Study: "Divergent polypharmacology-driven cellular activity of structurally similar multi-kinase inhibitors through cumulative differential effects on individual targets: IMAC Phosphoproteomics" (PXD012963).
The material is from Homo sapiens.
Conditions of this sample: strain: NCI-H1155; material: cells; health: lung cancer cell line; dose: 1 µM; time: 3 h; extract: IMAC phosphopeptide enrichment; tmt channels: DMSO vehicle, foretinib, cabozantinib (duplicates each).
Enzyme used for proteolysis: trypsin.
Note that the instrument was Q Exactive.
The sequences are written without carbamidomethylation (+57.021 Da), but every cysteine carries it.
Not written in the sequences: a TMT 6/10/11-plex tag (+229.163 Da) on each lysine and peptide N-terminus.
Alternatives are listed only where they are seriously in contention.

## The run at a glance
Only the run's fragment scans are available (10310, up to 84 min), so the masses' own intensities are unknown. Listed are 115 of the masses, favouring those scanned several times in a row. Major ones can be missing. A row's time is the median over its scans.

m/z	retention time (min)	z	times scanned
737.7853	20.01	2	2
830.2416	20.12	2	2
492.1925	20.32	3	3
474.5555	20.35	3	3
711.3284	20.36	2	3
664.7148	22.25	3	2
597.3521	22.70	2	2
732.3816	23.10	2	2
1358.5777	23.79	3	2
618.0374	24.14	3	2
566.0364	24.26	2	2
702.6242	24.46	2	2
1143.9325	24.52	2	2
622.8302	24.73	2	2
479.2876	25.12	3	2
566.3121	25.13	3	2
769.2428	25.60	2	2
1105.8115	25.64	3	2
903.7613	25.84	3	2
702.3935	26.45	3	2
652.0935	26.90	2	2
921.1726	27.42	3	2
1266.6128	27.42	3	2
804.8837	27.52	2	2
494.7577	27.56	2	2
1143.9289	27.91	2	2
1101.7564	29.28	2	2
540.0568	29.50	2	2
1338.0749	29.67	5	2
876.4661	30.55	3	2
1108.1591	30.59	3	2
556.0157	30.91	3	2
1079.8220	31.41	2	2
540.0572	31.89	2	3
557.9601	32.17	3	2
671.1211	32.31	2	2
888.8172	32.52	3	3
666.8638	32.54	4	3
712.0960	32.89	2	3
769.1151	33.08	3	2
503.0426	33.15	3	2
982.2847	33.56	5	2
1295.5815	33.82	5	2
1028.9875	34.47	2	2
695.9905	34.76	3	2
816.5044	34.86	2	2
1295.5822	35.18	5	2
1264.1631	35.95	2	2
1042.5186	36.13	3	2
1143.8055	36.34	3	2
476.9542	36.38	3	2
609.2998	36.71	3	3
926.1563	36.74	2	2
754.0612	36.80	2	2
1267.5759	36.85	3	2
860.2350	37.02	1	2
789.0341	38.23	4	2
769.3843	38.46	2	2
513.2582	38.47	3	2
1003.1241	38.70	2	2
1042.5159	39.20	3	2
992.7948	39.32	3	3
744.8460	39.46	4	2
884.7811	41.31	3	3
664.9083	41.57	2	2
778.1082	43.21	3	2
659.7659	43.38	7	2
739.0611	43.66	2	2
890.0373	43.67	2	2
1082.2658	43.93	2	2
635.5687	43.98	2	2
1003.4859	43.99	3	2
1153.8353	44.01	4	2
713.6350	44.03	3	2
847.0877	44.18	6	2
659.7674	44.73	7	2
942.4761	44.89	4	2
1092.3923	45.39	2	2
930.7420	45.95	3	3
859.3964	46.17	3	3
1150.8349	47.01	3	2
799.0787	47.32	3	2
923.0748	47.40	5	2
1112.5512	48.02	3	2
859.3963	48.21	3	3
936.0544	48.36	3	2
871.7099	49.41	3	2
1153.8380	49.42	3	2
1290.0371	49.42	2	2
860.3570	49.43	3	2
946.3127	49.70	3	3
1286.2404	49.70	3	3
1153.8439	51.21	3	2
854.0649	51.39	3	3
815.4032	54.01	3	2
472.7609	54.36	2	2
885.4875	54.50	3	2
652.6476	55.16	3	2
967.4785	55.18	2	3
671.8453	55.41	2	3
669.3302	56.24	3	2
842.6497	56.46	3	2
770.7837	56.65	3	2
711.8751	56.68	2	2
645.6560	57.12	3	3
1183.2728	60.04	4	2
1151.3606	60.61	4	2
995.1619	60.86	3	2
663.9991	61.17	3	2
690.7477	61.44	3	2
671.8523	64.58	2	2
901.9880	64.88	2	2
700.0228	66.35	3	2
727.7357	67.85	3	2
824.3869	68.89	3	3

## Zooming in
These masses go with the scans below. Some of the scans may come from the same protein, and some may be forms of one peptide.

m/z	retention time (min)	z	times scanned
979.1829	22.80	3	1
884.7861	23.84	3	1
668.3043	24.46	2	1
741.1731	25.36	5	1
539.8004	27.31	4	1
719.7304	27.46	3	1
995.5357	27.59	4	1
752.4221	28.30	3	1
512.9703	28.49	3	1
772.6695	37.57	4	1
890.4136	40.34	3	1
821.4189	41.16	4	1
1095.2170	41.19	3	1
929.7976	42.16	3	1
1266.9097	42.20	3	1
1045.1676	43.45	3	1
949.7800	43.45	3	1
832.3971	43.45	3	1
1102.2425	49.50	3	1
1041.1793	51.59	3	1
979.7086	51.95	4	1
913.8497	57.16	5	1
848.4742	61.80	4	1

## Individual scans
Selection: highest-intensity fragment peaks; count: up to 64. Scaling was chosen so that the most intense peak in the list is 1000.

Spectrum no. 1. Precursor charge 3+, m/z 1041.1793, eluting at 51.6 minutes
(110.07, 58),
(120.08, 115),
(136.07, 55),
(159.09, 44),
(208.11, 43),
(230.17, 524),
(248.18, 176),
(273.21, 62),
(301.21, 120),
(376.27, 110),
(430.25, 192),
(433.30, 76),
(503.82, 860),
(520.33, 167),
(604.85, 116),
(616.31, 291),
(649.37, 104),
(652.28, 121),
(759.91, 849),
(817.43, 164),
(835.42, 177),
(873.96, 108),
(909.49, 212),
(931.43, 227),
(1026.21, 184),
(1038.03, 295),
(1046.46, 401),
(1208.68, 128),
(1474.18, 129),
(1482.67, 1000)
Top candidate: AEGEWEDQEALDYFSDKESGK via the M+1 peak
Confidence: secure, 99%
Other possibilities: none close
Annotated peaks: 120.08 imm F | 136.07 imm Y | 159.09 imm W | 230.17 tag ion | 273.21 a_1 | 301.21 b_1 | 376.27 y_1 | 430.25 b_2 | 433.30 y_2 | 503.82 y_5²⁺ | 520.33 y_3 | 604.85 y_7²⁺ | 616.31 b_4 | 649.37 y_4 | 759.91 y_9²⁺ | 817.43 y_10²⁺ | 873.96 y_11²⁺ | 909.49 y_12²⁺ | 931.43 b_6 | 1038.03 y_14²⁺ | 1046.46 b_7 | 1208.68 y_7

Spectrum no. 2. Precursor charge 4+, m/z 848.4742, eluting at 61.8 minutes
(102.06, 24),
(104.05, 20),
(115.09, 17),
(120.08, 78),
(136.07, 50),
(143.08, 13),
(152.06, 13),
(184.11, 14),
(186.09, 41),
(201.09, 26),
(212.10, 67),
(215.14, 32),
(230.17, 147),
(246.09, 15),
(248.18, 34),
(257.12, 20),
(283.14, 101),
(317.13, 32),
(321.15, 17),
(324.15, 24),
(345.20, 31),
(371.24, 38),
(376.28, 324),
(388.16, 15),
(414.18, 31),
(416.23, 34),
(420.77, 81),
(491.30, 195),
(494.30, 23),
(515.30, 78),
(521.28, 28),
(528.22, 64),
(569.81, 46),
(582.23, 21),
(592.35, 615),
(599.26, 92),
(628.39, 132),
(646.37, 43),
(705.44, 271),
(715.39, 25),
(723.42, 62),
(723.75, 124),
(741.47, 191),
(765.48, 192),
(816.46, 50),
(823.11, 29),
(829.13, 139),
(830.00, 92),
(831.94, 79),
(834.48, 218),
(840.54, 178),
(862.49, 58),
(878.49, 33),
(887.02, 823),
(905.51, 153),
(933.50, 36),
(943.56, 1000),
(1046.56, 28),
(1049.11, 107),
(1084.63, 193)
Top candidate: DAVLLVFANKQDLPNAMNAAEITDK via the M+2 peak
Confidence: probable, 85%
Other possibilities: DAVLLVFANKQDLPNAMN[+0.9840]AAEITDK via the M+1 peak, outside chance, 15%
The extra dalton could be deamidation or an isotope peak.
Annotated peaks (top candidate): 102.06 imm E | 104.05 imm M | 115.09 AA-CO internal | 120.08 imm F | 143.08 AA internal | 184.11 PN-CO internal | 186.09 AN internal | 201.09 AE internal | 212.10 PN internal | 215.14 IT internal | 230.17 tag ion | 246.09 MN internal | 257.12 NAA internal | 283.14 PNA internal | 317.13 NAM internal | 345.20 b_1 | 376.28 y_1 | 388.16 AMNA internal | 414.18 PNAM internal | 416.23 b_2 | 491.30 y_2 | 515.30 b_3 | 528.22 PNAMN internal | 592.35 y_3 | 599.26 PNAMNA internal | 628.39 b_4 | 705.44 y_4 | 715.39 NKQD internal | 741.47 b_5 | 765.48 b_10²⁺ | 816.46 y_5-H2O | 834.48 y_5 | 840.54 b_6 | 887.02 b_12²⁺ | 905.51 y_6 | 943.56 b_13²⁺ | 1049.11 b_15²⁺ | 1084.63 b_16²⁺

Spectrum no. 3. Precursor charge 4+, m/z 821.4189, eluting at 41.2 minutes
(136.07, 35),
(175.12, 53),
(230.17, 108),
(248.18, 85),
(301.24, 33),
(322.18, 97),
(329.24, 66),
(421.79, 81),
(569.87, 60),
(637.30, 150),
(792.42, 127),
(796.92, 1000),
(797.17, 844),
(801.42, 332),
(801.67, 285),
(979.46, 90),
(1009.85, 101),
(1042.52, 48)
Top candidate: VVGKPAQLGTQRS[+79.9663]QEADVQDWEFR
Confidence: uncertain, 60%
Other possibilities: VVGKPAQLGT[+79.9663]QRSQEADVQDWEFR, outside chance, 30%
Localization is not certain.
Annotated peaks (top candidate): 175.12 y_1 | 230.17 tag ion | 301.24 a_1 | 322.18 y_2 | 329.24 b_1 | 421.79 b_4²⁺ | 569.87 b_7²⁺ | 637.30 y_4 | 796.92 precursor-H3PO4⁴⁺ | 797.17 precursor-H3PO4⁴⁺ iso1 | 979.46 y_7

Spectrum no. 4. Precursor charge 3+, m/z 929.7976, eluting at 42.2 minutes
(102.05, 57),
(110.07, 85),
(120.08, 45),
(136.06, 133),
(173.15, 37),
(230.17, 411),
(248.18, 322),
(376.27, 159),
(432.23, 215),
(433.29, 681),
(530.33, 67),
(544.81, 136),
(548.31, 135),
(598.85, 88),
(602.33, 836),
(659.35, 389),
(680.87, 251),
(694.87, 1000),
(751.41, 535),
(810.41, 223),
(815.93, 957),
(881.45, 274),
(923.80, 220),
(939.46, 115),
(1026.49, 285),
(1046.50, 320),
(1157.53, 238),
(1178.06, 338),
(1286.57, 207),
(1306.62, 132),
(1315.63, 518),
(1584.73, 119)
Top candidate: SDIKGEDNAIEMSEDFDGK
Confidence: secure, 99%
Other possibilities: none close
Annotated peaks: 102.05 imm E | 120.08 imm F | 230.17 tag ion | 376.27 y_1 | 432.23 b_2 | 433.29 y_2 | 544.81 b_6²⁺ | 548.31 y_3 | 602.33 b_7²⁺ | 659.35 b_8²⁺ | 694.87 b_9²⁺ | 751.41 b_10²⁺ | 810.41 y_5 | 815.93 b_11²⁺ | 881.45 b_12²⁺ | 923.80 precursor-H2O³⁺ | 939.46 y_6 | 1026.49 y_7 | 1157.53 y_8 | 1178.06 b_17²⁺ | 1286.57 y_9 | 1584.73 y_12

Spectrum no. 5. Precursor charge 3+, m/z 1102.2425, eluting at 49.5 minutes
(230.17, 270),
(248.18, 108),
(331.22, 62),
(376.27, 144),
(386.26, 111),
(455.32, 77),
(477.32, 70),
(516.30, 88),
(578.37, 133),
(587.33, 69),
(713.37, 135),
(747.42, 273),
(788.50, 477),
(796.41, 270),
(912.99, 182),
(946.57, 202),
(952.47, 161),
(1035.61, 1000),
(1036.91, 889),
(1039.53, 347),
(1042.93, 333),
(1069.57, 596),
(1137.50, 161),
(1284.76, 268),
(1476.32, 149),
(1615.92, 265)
Top candidate: TGQAGS[+79.9663]LSGS[+79.9663]PKPFSPQLSAPITTK
Confidence: favoured, 70%
Other possibilities: TGQAGSLS[+79.9663]GS[+79.9663]PKPFSPQLSAPITTK, outside chance, 25%; TGQAGS[+79.9663]LS[+79.9663]GSPKPFSPQLSAPITTK, outside chance, 5%
Localization is not certain.
Annotated peaks (top candidate): 230.17 tag ion | 331.22 b_1 | 376.27 y_1 | 455.32 PK internal | 477.32 y_2 | 516.30 b_3 | 578.37 y_3 | 587.33 b_4 | 713.37 b_6-H3PO4 | 788.50 y_5 | 796.41 b_12-H3PO4²⁺ | 946.57 y_7 | 1035.61 y_15²⁺ | 1137.50 b_10-H3PO4 | 1284.76 y_10 | 1615.92 y_13

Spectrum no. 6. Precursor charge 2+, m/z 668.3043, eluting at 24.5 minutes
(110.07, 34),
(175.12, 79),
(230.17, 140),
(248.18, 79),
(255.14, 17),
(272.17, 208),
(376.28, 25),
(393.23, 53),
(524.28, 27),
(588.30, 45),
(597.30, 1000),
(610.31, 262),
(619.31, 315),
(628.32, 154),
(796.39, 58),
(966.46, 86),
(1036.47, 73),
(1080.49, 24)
Top candidate: YMSGQTS[+79.9663]PR
Confidence: probable, 95%
Other possibilities: none close
Annotated peaks: 175.12 y_1 | 230.17 tag ion | 255.14 y_2-NH3 | 272.17 y_2 | 393.23 b_1 | 524.28 b_2 | 619.31 precursor-H3PO4²⁺ | 796.39 b_5 | 966.46 b_7-H3PO4

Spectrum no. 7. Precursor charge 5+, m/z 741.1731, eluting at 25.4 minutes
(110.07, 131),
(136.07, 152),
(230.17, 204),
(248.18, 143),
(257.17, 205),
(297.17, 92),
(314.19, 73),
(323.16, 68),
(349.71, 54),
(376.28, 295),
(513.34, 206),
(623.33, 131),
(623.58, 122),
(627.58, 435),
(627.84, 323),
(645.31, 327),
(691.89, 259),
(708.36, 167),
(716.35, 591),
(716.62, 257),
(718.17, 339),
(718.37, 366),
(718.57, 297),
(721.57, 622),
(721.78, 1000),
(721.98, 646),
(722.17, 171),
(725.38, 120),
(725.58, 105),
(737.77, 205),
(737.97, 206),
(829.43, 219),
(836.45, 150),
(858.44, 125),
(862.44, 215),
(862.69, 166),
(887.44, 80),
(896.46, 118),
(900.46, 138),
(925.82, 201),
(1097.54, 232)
Top candidate: DGQDAIAQS[+79.9663]PEKESKDYEMNANHK
Confidence: favoured, 75%
Other possibilities: DGQDAIAQSPEKESKDY[+79.9663]EMNANHK, outside chance, 5%; DGQDAIAQSPEKES[+79.9663]KDYEMNANHK, outside chance, 5%
Localization is not certain.
Annotated peaks (top candidate): 110.07 imm H | 230.17 tag ion | 257.17 y_2²⁺ | 314.19 y_3²⁺ | 349.71 y_4²⁺ | 376.28 y_1 | 513.34 y_2 | 645.31 b_4 | 716.35 b_5 | 721.57 precursor-H3PO4⁵⁺ | 721.78 precursor-H3PO4⁵⁺ iso1 | 721.98 precursor-H3PO4⁵⁺ iso2 | 722.17 precursor-H3PO4⁵⁺ iso3 | 737.77 precursor-NH3⁵⁺ | 737.97 precursor-NH3⁵⁺ iso1 | 829.43 b_6 | 836.45 y_15³⁺ | 900.46 b_7 | 1097.54 b_9-H3PO4

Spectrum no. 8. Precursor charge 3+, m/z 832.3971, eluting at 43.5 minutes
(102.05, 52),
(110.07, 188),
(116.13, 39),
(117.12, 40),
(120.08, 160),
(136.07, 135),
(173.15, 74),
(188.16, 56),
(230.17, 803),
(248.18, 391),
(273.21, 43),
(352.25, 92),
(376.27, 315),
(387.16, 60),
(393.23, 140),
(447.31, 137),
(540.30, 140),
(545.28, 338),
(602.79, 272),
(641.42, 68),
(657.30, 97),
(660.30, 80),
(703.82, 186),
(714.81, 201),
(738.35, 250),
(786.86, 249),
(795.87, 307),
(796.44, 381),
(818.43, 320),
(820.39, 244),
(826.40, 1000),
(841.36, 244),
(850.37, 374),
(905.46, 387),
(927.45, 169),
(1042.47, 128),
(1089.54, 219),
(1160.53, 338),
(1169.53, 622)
Top candidate: YFLHDDRDDGVDYWAK with a sodium ion in place of a proton (+21.982 Da); the site is not settled
Confidence: probable, 90%
Other possibilities: none close
Annotated peaks: 110.07 imm H | 120.08 imm F | 230.17 tag ion | 376.27 y_1 | 387.16 DDR internal | 393.23 b_1 | 447.31 y_2 | 540.30 b_2 | 545.28 y_7²⁺ | 602.79 y_8²⁺ | 660.30 y_9²⁺ | 703.82 b_9²⁺ | 738.35 y_10²⁺ | 786.86 y_11-H2O²⁺ | 795.87 y_11²⁺ | 796.44 y_4 | 826.40 precursor-H2O³⁺ | 841.36 b_12-H2O²⁺ | 850.37 b_12²⁺ | 905.46 b_5 | 1089.54 y_7

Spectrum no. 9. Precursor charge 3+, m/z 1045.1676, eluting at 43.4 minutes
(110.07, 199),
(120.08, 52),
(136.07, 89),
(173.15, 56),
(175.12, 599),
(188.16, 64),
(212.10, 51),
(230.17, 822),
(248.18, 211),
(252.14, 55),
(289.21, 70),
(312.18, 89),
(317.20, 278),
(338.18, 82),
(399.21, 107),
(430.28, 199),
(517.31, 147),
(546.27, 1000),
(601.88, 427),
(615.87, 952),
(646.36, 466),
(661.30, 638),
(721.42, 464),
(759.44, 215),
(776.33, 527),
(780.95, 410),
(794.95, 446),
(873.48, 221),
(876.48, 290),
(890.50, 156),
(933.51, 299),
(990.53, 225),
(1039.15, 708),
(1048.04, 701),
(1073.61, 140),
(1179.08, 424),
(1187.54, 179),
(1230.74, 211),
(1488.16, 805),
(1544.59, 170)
Top candidate: SLSEINKPNFYNNDFDDDFSHR via the M+1 peak
Confidence: secure, 99%
Other possibilities: none close
Annotated peaks: 110.07 imm H | 120.08 imm F | 175.12 y_1 | 212.10 PN internal | 230.17 tag ion | 289.21 a_1 | 312.18 y_2 | 317.20 b_1 | 399.21 y_3 | 430.28 b_2 | 517.31 b_3 | 546.27 y_4 | 615.87 b_7²⁺ | 646.36 b_4 | 661.30 y_5 | 721.42 b_9²⁺ | 759.44 b_5 | 776.33 y_6 | 794.95 b_10²⁺ | 873.48 b_6 | 876.48 b_11²⁺ | 933.51 b_12²⁺ | 990.53 b_13²⁺ | 1039.15 precursor-NH3³⁺ | 1048.04 b_14²⁺ | 1179.08 b_16²⁺ | 1187.54 y_17²⁺ | 1230.74 b_7 | 1544.59 y_12

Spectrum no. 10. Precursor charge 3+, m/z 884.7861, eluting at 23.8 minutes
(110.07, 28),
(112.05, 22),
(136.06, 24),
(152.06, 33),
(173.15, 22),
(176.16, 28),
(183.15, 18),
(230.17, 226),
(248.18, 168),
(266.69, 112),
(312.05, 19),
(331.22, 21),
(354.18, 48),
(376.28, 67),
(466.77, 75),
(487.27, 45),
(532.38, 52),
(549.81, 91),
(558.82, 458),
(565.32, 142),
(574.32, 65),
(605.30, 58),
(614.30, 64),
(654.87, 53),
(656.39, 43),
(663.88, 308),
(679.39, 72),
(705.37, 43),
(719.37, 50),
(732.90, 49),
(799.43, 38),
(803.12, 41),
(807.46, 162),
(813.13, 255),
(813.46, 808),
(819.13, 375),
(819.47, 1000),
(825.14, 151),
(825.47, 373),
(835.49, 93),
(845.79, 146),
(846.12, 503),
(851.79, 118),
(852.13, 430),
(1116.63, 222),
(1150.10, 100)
Top candidate: TS[+79.9663]SKESS[+79.9663]PIPSPTSDRK via the M+1 peak
Confidence: outside chance, 30%
Other possibilities: TSS[+79.9663]KESS[+79.9663]PIPSPTSDRK via the M+1 peak, outside chance, 30%; TSSKES[+79.9663]S[+79.9663]PIPSPTSDRK via the M+1 peak, outside chance, 10%; TS[+79.9663]SKES[+79.9663]SPIPSPTSDRK via the M+1 peak, outside chance, 10%; other, outside chance, 20%
Localization is not certain.
Annotated peaks (top candidate): 230.17 tag ion | 266.69 y_2²⁺ | 331.22 b_1 | 376.28 y_1 | 466.77 y_6²⁺ | 487.27 b_3-H3PO4 | 532.38 y_2 | 549.81 y_8-H2O²⁺ | 558.82 y_8²⁺ | 614.30 b_7-H3PO4²⁺ | 654.87 y_10-H2O²⁺ | 663.88 y_10²⁺ | 719.37 b_9-H3PO4²⁺ | 835.49 y_5 | 851.79 precursor-H3PO4³⁺ | 852.13 precursor-H3PO4³⁺ iso1 | 1116.63 y_8

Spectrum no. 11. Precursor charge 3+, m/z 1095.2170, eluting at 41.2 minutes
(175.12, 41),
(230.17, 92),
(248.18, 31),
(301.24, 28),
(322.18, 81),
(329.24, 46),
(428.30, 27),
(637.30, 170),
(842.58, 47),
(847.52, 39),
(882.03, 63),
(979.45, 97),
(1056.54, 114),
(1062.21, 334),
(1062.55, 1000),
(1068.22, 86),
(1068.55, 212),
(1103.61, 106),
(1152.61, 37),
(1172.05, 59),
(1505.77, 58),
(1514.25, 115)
Top candidate: VVGKPAQLGTQRS[+79.9663]QEADVQDWEFR via the M+1 peak
Confidence: probable, 85%
Other possibilities: other, outside chance, 15%
Annotated peaks: 175.12 y_1 | 230.17 tag ion | 301.24 a_1 | 322.18 y_2 | 329.24 b_1 | 428.30 b_2 | 637.30 y_4 | 842.58 b_4 | 847.52 b_12²⁺ | 882.03 b_13-H3PO4²⁺ | 979.45 y_7 | 1103.61 b_17-H3PO4²⁺ | 1152.61 b_17²⁺ | 1172.05 y_20-H3PO4²⁺ | 1505.77 b_23-H3PO4²⁺

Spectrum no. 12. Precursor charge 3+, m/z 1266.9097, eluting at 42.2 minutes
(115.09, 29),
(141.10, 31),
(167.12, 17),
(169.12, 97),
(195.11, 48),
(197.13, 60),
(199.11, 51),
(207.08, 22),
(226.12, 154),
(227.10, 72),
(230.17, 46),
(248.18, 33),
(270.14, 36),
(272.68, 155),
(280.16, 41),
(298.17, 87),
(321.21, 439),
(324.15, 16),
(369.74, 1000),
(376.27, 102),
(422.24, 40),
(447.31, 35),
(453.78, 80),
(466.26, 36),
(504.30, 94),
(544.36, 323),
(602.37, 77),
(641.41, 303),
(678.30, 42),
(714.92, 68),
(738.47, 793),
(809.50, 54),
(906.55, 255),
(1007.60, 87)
Top candidate: AS[+79.9663]EVGHNLES[+79.9663]PET[+79.9663]PGGGGWTRVEFPPPAPK
Confidence: outside chance, 20%
Other possibilities: AS[+79.9663]EVGHNLES[+79.9663]PETPGGGGWT[+79.9663]RVEFPPPAPK, outside chance, 10%; ASEVGHNLES[+79.9663]PET[+79.9663]PGGGGWT[+79.9663]RVEFPPPAPK, outside chance, 5%; RSPDQCSSQGSMESLEPSGAYPPCHLS[+79.9663]PAK, outside chance, 5%; other, uncertain, 60%
Annotated peaks (top candidate): 167.12 PP-CO internal | 195.11 PP internal | 199.11 PE-CO internal | 227.10 PE internal | 230.17 tag ion | 272.68 y_3²⁺ | 321.21 y_4²⁺ | 369.74 y_5²⁺ | 376.27 y_1 | 544.36 y_3 | 641.41 y_4 | 678.30 b_4-H2O | 738.47 y_5

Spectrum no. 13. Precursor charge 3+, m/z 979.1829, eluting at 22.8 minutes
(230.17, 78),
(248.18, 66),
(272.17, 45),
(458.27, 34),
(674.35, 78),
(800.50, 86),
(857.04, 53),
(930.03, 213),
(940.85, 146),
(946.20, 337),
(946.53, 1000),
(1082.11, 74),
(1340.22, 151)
Top candidate: KKEIQNGNLHES[+79.9663]DSESVPR via the M+1 peak
Confidence: probable, 85%
Other possibilities: other, outside chance, 15%
Annotated peaks: 230.17 tag ion | 272.17 y_2 | 458.27 y_4 | 674.35 y_6 | 800.50 b_8²⁺ | 857.04 b_9²⁺ | 1082.11 b_13-H3PO4²⁺

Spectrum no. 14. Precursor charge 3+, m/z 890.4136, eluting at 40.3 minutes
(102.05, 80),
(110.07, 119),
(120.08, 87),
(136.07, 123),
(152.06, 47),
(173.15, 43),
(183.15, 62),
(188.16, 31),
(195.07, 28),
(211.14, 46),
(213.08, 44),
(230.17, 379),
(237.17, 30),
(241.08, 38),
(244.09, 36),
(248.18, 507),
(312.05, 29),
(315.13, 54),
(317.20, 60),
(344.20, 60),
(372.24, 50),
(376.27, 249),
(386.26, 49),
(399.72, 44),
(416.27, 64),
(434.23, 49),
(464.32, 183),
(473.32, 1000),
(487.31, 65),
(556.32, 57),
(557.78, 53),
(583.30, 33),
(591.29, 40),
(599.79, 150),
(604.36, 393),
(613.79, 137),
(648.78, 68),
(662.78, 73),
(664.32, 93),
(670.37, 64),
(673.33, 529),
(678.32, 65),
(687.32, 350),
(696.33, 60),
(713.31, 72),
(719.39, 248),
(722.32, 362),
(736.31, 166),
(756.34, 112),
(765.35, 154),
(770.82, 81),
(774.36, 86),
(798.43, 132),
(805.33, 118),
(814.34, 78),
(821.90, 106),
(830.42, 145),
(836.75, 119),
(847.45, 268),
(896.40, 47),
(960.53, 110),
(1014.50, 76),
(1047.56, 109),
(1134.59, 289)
Top candidate: SVAS[+79.9663]NQSEM[+15.9949]EFSSLQDMPK
Confidence: secure, 99%
Other possibilities: none close
Annotated peaks: 102.05 imm E | 120.08 imm F | 230.17 tag ion | 237.17 y_2²⁺ | 244.09 QD internal | 317.20 b_1 | 376.27 y_1 | 416.27 b_2 | 473.32 y_2 | 487.31 b_3 | 556.32 b_4-H3PO4 | 604.36 y_3 | 670.37 b_5-H3PO4 | 719.39 y_4 | 798.43 b_6-H3PO4 | 830.42 y_5-NH3 | 847.45 y_5 | 896.40 b_6 | 960.53 y_6 | 1014.50 b_8-H3PO4 | 1047.56 y_7 | 1134.59 y_8

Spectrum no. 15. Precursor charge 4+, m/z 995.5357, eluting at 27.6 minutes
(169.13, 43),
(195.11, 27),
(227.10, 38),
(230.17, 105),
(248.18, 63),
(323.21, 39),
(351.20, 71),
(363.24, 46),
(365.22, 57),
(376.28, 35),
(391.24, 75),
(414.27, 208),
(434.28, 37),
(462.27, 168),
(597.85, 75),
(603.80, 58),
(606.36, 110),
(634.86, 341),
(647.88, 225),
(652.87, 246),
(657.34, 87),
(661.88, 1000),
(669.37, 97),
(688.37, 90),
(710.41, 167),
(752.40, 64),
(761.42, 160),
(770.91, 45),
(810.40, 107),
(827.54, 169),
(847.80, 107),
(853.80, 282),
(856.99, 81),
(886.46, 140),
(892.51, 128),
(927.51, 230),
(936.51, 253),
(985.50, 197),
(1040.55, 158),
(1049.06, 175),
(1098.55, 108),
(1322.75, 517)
Top candidate: KYGGSVGSQPPPVAPEPGPVPSS[+79.9663]PSQEPPTKR
Confidence: probable, 85%
Other possibilities: other, outside chance, 15%
Annotated peaks: 195.11 PP internal | 227.10 PE internal | 230.17 tag ion | 351.20 PGPV internal | 365.22 PPVA internal | 391.24 PPPV internal | 414.27 y_5²⁺ | 462.27 PPPVA internal | 597.85 b_8²⁺ | 634.86 y_9²⁺ | 652.87 b_9-H2O²⁺ | 657.34 y_16³⁺ | 661.88 b_9²⁺ | 669.37 y_10-H3PO4²⁺ | 710.41 b_10²⁺ | 761.42 y_12-H3PO4²⁺ | 810.40 y_12²⁺ | 827.54 y_5 | 856.99 b_13²⁺ | 886.46 y_23³⁺ | 892.51 b_14²⁺ | 936.51 y_16-H3PO4²⁺ | 985.50 y_16²⁺ | 1098.55 y_18²⁺ | 1322.75 b_9

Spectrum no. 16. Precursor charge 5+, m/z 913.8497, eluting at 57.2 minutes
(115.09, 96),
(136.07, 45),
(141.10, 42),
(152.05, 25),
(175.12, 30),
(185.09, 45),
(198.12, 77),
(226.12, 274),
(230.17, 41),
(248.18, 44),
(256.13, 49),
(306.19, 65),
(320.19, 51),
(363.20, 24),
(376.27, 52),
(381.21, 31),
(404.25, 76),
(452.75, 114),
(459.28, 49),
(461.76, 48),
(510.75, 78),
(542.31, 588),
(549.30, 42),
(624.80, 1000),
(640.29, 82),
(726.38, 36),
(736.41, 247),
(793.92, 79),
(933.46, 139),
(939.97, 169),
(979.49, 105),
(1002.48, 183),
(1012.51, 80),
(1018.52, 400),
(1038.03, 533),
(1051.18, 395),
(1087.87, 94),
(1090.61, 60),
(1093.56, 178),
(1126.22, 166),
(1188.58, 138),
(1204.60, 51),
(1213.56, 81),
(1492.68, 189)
Top candidate: TQT[+79.9663]PPVSPAPQPTEERLPSS[+79.9663]PVYEDAASFKAELSYR via the M+1 peak
Confidence: favoured, 80%
Other possibilities: other, outside chance, 20%
Annotated peaks: 175.12 y_1 | 185.09 SP internal | 198.12 PQ-CO internal | 226.12 PQ internal | 230.17 tag ion | 256.13 SPA internal | 381.21 PPVS internal | 459.28 b_2 | 542.31 b_3-H3PO4 | 549.30 PPVSPA internal | 640.29 b_3 | 726.38 PTEERL internal | 736.41 y_11²⁺ | 793.92 y_12²⁺ | 933.46 b_6 | 939.97 y_14²⁺ | 1002.48 b_7-H2O | 1038.03 y_16²⁺ | 1051.18 y_25³⁺ | 1090.61 b_9-H3PO4 | 1126.22 y_27³⁺ | 1188.58 b_9

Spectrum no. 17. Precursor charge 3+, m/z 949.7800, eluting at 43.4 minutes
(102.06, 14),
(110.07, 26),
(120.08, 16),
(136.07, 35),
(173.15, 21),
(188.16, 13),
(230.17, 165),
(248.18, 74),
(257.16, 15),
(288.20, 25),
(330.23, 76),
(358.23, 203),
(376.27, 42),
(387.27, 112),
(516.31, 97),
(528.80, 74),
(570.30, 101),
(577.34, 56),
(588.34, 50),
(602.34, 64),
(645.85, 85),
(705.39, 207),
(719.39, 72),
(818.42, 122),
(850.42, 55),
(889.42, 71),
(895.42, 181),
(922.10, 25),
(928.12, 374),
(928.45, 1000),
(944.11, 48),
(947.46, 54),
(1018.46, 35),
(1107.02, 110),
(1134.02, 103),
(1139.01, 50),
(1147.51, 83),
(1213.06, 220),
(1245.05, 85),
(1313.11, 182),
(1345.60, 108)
Top candidate: QPDKEFSFM[+15.9949]DEEEEDEIRV via the M+1 peak
Confidence: secure, 99%
Other possibilities: none close
Annotated peaks: 102.06 imm E | 120.08 imm F | 230.17 tag ion | 257.16 y_2-NH3 | 330.23 a_1 | 358.23 b_1 | 387.27 y_3 | 516.31 y_4 | 528.80 b_5²⁺ | 570.30 b_3 | 602.34 b_6²⁺ | 645.85 b_7²⁺ | 719.39 b_8²⁺ | 850.42 b_10²⁺ | 889.42 y_7 | 1018.46 y_8 | 1107.02 y_16-CH4SO²⁺ | 1139.01 y_16²⁺ | 1147.51 y_9 | 1213.06 y_18-CH4SO²⁺ | 1245.05 y_18²⁺

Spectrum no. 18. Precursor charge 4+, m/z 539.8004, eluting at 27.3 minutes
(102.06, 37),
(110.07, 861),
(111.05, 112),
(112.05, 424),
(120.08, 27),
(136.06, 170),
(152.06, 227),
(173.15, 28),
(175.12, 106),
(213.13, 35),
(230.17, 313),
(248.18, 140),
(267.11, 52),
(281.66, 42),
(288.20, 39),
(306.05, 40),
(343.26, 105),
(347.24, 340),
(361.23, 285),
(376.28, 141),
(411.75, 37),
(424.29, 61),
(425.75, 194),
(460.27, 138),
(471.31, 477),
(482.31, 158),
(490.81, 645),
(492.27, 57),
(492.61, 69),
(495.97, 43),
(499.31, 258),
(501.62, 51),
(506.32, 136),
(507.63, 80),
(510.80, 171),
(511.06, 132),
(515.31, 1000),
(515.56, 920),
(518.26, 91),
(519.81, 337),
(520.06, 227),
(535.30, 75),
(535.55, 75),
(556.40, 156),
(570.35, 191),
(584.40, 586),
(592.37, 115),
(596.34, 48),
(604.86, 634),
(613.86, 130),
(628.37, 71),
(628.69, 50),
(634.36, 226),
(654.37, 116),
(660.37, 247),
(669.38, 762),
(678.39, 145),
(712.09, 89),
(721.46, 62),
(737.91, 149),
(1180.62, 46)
Top candidate: LQLHES[+79.9663]QKDYK
Confidence: secure, 99%
Other possibilities: none close
Annotated peaks: 102.06 imm E | 110.07 imm H | 230.17 tag ion | 267.11 HE internal | 343.26 b_1 | 361.23 b_4²⁺ | 376.28 y_1 | 425.75 b_5²⁺ | 460.27 b_6-H3PO4²⁺ | 471.31 b_2 | 506.32 y_4²⁺ | 515.31 precursor-H3PO4⁴⁺ | 515.56 precursor-H3PO4⁴⁺ iso1 | 535.30 precursor-H2O⁴⁺ | 535.55 precursor-NH3⁴⁺ | 556.40 a_3 | 570.35 y_5²⁺ | 584.40 b_3 | 604.86 y_6-H3PO4²⁺ | 654.37 y_3 | 669.38 y_7-H3PO4²⁺ | 721.46 b_4 | 737.91 y_8-H3PO4²⁺

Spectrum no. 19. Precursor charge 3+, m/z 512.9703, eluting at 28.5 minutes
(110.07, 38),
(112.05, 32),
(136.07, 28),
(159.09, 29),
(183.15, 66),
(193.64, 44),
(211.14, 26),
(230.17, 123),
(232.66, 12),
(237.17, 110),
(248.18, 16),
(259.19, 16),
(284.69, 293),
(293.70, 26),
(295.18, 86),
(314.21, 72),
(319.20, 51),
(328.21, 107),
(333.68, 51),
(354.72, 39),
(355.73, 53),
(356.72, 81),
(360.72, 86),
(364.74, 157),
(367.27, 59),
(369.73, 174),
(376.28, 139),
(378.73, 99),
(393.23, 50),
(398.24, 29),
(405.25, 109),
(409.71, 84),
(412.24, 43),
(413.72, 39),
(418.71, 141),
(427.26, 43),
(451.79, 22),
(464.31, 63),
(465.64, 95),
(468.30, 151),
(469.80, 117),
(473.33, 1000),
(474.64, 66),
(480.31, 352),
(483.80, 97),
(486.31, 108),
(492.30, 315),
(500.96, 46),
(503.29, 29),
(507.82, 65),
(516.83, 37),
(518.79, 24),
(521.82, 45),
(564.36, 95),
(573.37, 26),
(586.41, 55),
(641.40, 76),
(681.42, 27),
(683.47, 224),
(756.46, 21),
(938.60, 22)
Top candidate: RLS[+79.9663]STPLPK
Confidence: probable, 95%
Other possibilities: RLSS[+79.9663]TPLPK, outside chance, 5%
Localization is not certain.
Annotated peaks (top candidate): 183.15 PL-CO internal | 193.64 b_1²⁺ | 211.14 PL internal | 230.17 tag ion | 237.17 y_2²⁺ | 284.69 b_3-H3PO4²⁺ | 328.21 b_4-H3PO4²⁺ | 333.68 b_3²⁺ | 376.28 y_1 | 378.73 b_5-H3PO4²⁺ | 418.71 b_5-H2O²⁺ | 427.26 b_6-H3PO4²⁺ | 473.33 y_2 | 480.31 precursor-H3PO4³⁺ | 483.80 b_7-H3PO4²⁺ | 586.41 y_3 | 683.47 y_4 | 756.46 b_5-H3PO4

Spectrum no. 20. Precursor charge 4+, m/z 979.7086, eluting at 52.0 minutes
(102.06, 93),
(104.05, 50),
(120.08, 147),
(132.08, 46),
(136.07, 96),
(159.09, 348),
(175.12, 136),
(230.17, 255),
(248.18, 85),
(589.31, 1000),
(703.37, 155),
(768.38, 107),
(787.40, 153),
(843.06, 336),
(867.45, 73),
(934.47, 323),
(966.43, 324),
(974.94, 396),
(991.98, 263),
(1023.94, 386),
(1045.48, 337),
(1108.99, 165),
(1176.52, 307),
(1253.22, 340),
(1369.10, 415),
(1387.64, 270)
Top candidate: NGYGFVEFEDSRDADDAVYELN[+0.9840]GKELCGER via the M+2 peak
Confidence: probable, 90%
Other possibilities: none close
Annotated peaks: 102.06 imm E | 120.08 imm F | 136.07 imm Y | 175.12 y_1 | 230.17 tag ion | 589.31 y_8²⁺ | 703.37 y_10²⁺ | 768.38 b_5 | 843.06 y_20³⁺ | 867.45 b_6 | 934.47 y_14²⁺ | 966.43 b_15²⁺ | 974.94 precursor-NH3⁴⁺ | 991.98 y_15²⁺ | 1023.94 b_16²⁺ | 1108.99 b_18²⁺ | 1369.10 b_22²⁺ | 1387.64 b_10

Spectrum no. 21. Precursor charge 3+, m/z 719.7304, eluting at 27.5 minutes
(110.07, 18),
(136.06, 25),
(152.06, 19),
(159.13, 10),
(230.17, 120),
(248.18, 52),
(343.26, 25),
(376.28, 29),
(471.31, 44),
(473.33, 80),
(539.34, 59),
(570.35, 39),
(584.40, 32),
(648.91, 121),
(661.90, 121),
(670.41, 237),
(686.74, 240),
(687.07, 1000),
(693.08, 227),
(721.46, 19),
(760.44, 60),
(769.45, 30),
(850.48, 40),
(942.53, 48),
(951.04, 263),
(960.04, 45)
Top candidate: LQLHES[+79.9663]QKDYK via the M+1 peak
Confidence: secure, 98%
Other possibilities: none close
Annotated peaks: 110.07 imm H | 230.17 tag ion | 343.26 b_1 | 376.28 y_1 | 471.31 b_2 | 539.34 y_2 | 570.35 y_5²⁺ | 584.40 b_3 | 686.74 precursor-H3PO4³⁺ | 687.07 precursor-H3PO4³⁺ iso1 | 721.46 b_4 | 760.44 b_9-H3PO4²⁺

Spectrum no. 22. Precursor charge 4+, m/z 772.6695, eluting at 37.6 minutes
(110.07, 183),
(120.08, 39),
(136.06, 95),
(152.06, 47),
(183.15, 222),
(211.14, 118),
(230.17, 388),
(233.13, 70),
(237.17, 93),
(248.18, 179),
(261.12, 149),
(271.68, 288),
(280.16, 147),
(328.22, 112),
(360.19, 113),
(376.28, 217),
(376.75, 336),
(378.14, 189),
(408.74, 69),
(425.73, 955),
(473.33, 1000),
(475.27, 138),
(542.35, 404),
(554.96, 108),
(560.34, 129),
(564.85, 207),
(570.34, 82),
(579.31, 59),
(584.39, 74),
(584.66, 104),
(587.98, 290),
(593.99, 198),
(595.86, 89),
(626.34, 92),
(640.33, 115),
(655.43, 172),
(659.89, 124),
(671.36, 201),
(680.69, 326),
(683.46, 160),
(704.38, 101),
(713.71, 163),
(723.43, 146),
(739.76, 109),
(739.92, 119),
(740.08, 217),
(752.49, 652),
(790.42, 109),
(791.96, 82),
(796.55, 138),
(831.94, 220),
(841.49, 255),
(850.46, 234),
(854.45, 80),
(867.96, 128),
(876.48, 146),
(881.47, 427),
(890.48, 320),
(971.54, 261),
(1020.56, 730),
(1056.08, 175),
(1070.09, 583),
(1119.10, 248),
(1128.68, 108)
Top candidate: QSTKRS[+79.9663]PQQTVPYVVPLS[+79.9663]PK
Confidence: favoured, 75%
Other possibilities: QS[+79.9663]TKRSPQQTVPYVVPLS[+79.9663]PK, outside chance, 20%; QST[+79.9663]KRSPQQTVPYVVPLS[+79.9663]PK, outside chance, 5%
Localization is not certain.
Annotated peaks (top candidate): 183.15 PL-CO internal | 211.14 PL internal | 230.17 tag ion | 233.13 PY-CO internal | 237.17 y_2²⁺ | 261.12 PY internal | 271.68 y_3-H3PO4²⁺ | 328.22 y_4-H3PO4²⁺ | 360.19 VPY internal | 376.28 y_1 | 376.75 y_5-H3PO4²⁺ | 378.14 PLS[+79.9663] internal | 425.73 y_5²⁺ | 473.33 y_2 | 475.27 y_6²⁺ | 542.35 y_3-H3PO4 | 564.85 b_6-H3PO4²⁺ | 593.99 b_11³⁺ | 626.34 b_12³⁺ | 640.33 y_3 | 655.43 y_4-H3PO4 | 680.69 b_13³⁺ | 713.71 b_14³⁺ | 752.49 y_5-H3PO4 | 790.42 b_9²⁺ | 791.96 b_10-H3PO4²⁺ | 831.94 b_10-H2O²⁺ | 841.49 b_11-H3PO4²⁺ | 850.46 y_5 | 881.47 b_11-H2O²⁺ | 890.48 b_11²⁺ | 971.54 b_13-H3PO4²⁺ | 1128.68 b_6-H3PO4

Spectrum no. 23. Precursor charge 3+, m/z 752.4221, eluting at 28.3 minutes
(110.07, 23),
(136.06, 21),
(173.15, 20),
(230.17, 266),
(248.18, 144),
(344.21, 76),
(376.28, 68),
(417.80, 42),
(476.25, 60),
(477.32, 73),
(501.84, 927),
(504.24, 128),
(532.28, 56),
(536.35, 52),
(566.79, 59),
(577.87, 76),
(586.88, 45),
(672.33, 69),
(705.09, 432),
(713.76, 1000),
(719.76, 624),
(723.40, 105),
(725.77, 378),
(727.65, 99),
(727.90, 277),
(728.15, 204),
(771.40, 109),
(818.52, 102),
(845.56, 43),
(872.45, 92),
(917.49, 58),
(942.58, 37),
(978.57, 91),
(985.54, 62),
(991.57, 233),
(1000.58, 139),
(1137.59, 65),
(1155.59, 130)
Top candidate: NCPAVTLTS[+79.9663]PAKTK
Confidence: secure, 98%
Other possibilities: none close
Annotated peaks: 230.17 tag ion | 344.21 b_1 | 376.28 y_1 | 417.80 y_3²⁺ | 476.25 a_2 | 477.32 y_2 | 501.84 y_5²⁺ | 504.24 b_2 | 536.35 y_6-H3PO4²⁺ | 586.88 y_7-H3PO4²⁺ | 672.33 b_4 | 719.76 precursor-H3PO4³⁺ | 771.40 b_5 | 872.45 b_6 | 985.54 b_7 | 1155.59 b_9-H3PO4

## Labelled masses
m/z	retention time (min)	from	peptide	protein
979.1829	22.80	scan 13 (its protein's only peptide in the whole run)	KKEIQNGNLHES[+79.9663]DSESVPR via the M+1 peak	KTN1 (rests on one peptide)
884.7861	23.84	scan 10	TS[+79.9663]SKESS[+79.9663]PIPSPTSDRK via the M+1 peak (only a guess)	SPTBN1, if the peptide is right
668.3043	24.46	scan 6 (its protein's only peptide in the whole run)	YMSGQTS[+79.9663]PR	RABGEF1 (rests on one peptide)
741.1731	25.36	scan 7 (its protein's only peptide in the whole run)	DGQDAIAQS[+79.9663]PEKESKDYEMNANHK (site uncertain)	SLTM (rests on one peptide)
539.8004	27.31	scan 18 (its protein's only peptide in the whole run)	LQLHES[+79.9663]QKDYK	CTTN (rests on one peptide)
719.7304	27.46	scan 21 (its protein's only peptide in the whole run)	LQLHES[+79.9663]QKDYK via the M+1 peak	CTTN (rests on one peptide)
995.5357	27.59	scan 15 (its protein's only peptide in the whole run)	KYGGSVGSQPPPVAPEPGPVPSS[+79.9663]PSQEPPTKR	UBXN1 (rests on one peptide)
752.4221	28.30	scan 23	NCPAVTLTS[+79.9663]PAKTK	TCF20
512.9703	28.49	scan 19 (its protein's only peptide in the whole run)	RLS[+79.9663]STPLPK (site uncertain)	OFD1 (rests on one peptide)
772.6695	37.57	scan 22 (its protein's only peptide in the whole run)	QSTKRS[+79.9663]PQQTVPYVVPLS[+79.9663]PK (site uncertain)	SCML2 (rests on one peptide)
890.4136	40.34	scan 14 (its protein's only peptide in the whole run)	SVAS[+79.9663]NQSEM[+15.9949]EFSSLQDMPK	CCAR2 (rests on one peptide)
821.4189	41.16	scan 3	VVGKPAQLGTQRS[+79.9663]QEADVQDWEFR (site uncertain)	TNKS1BP1
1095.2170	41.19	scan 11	VVGKPAQLGTQRS[+79.9663]QEADVQDWEFR via the M+1 peak	TNKS1BP1
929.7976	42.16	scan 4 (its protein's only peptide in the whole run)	SDIKGEDNAIEMSEDFDGK	MDN1 (rests on one peptide)
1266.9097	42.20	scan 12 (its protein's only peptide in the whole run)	AS[+79.9663]EVGHNLES[+79.9663]PET[+79.9663]PGGGGWTRVEFPPPAPK (only a guess)	SKA2, if the peptide is right (rests on one peptide)
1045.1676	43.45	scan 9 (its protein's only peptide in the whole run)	SLSEINKPNFYNNDFDDDFSHR via the M+1 peak	DNTTIP2 (rests on one peptide)
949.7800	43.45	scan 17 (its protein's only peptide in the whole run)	QPDKEFSFM[+15.9949]DEEEEDEIRV via the M+1 peak	CDC42EP4 (rests on one peptide)
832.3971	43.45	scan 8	YFLHDDRDDGVDYWAK and a sodium ion in place of a proton (+21.982 Da), position not fixed by the fragments	BCLAF1
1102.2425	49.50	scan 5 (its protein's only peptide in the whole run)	TGQAGS[+79.9663]LSGS[+79.9663]PKPFSPQLSAPITTK (site uncertain)	ZMYND8 (rests on one peptide)
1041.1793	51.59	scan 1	AEGEWEDQEALDYFSDKESGK via the M+1 peak	BCLAF1
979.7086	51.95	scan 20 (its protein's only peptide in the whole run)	NGYGFVEFEDSRDADDAVYELN[+0.9840]GKELCGER via the M+2 peak	SRSF6 (rests on one peptide)
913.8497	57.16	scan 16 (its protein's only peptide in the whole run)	TQT[+79.9663]PPVSPAPQPTEERLPSS[+79.9663]PVYEDAASFKAELSYR via the M+1 peak (uncertain)	CTTN, if the peptide is right (rests on one peptide)
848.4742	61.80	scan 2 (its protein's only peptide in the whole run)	DAVLLVFANKQDLPNAMNAAEITDK via the M+2 peak	ARF1 (or a close relative) (rests on one peptide)

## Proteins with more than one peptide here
- Scans 1 and 8: 2 peptides of Bcl-2-associated transcription factor 1 (BCLAF1, Q9NYF8). These scans cover residues 371-391 and 846-861 of its 920 residues.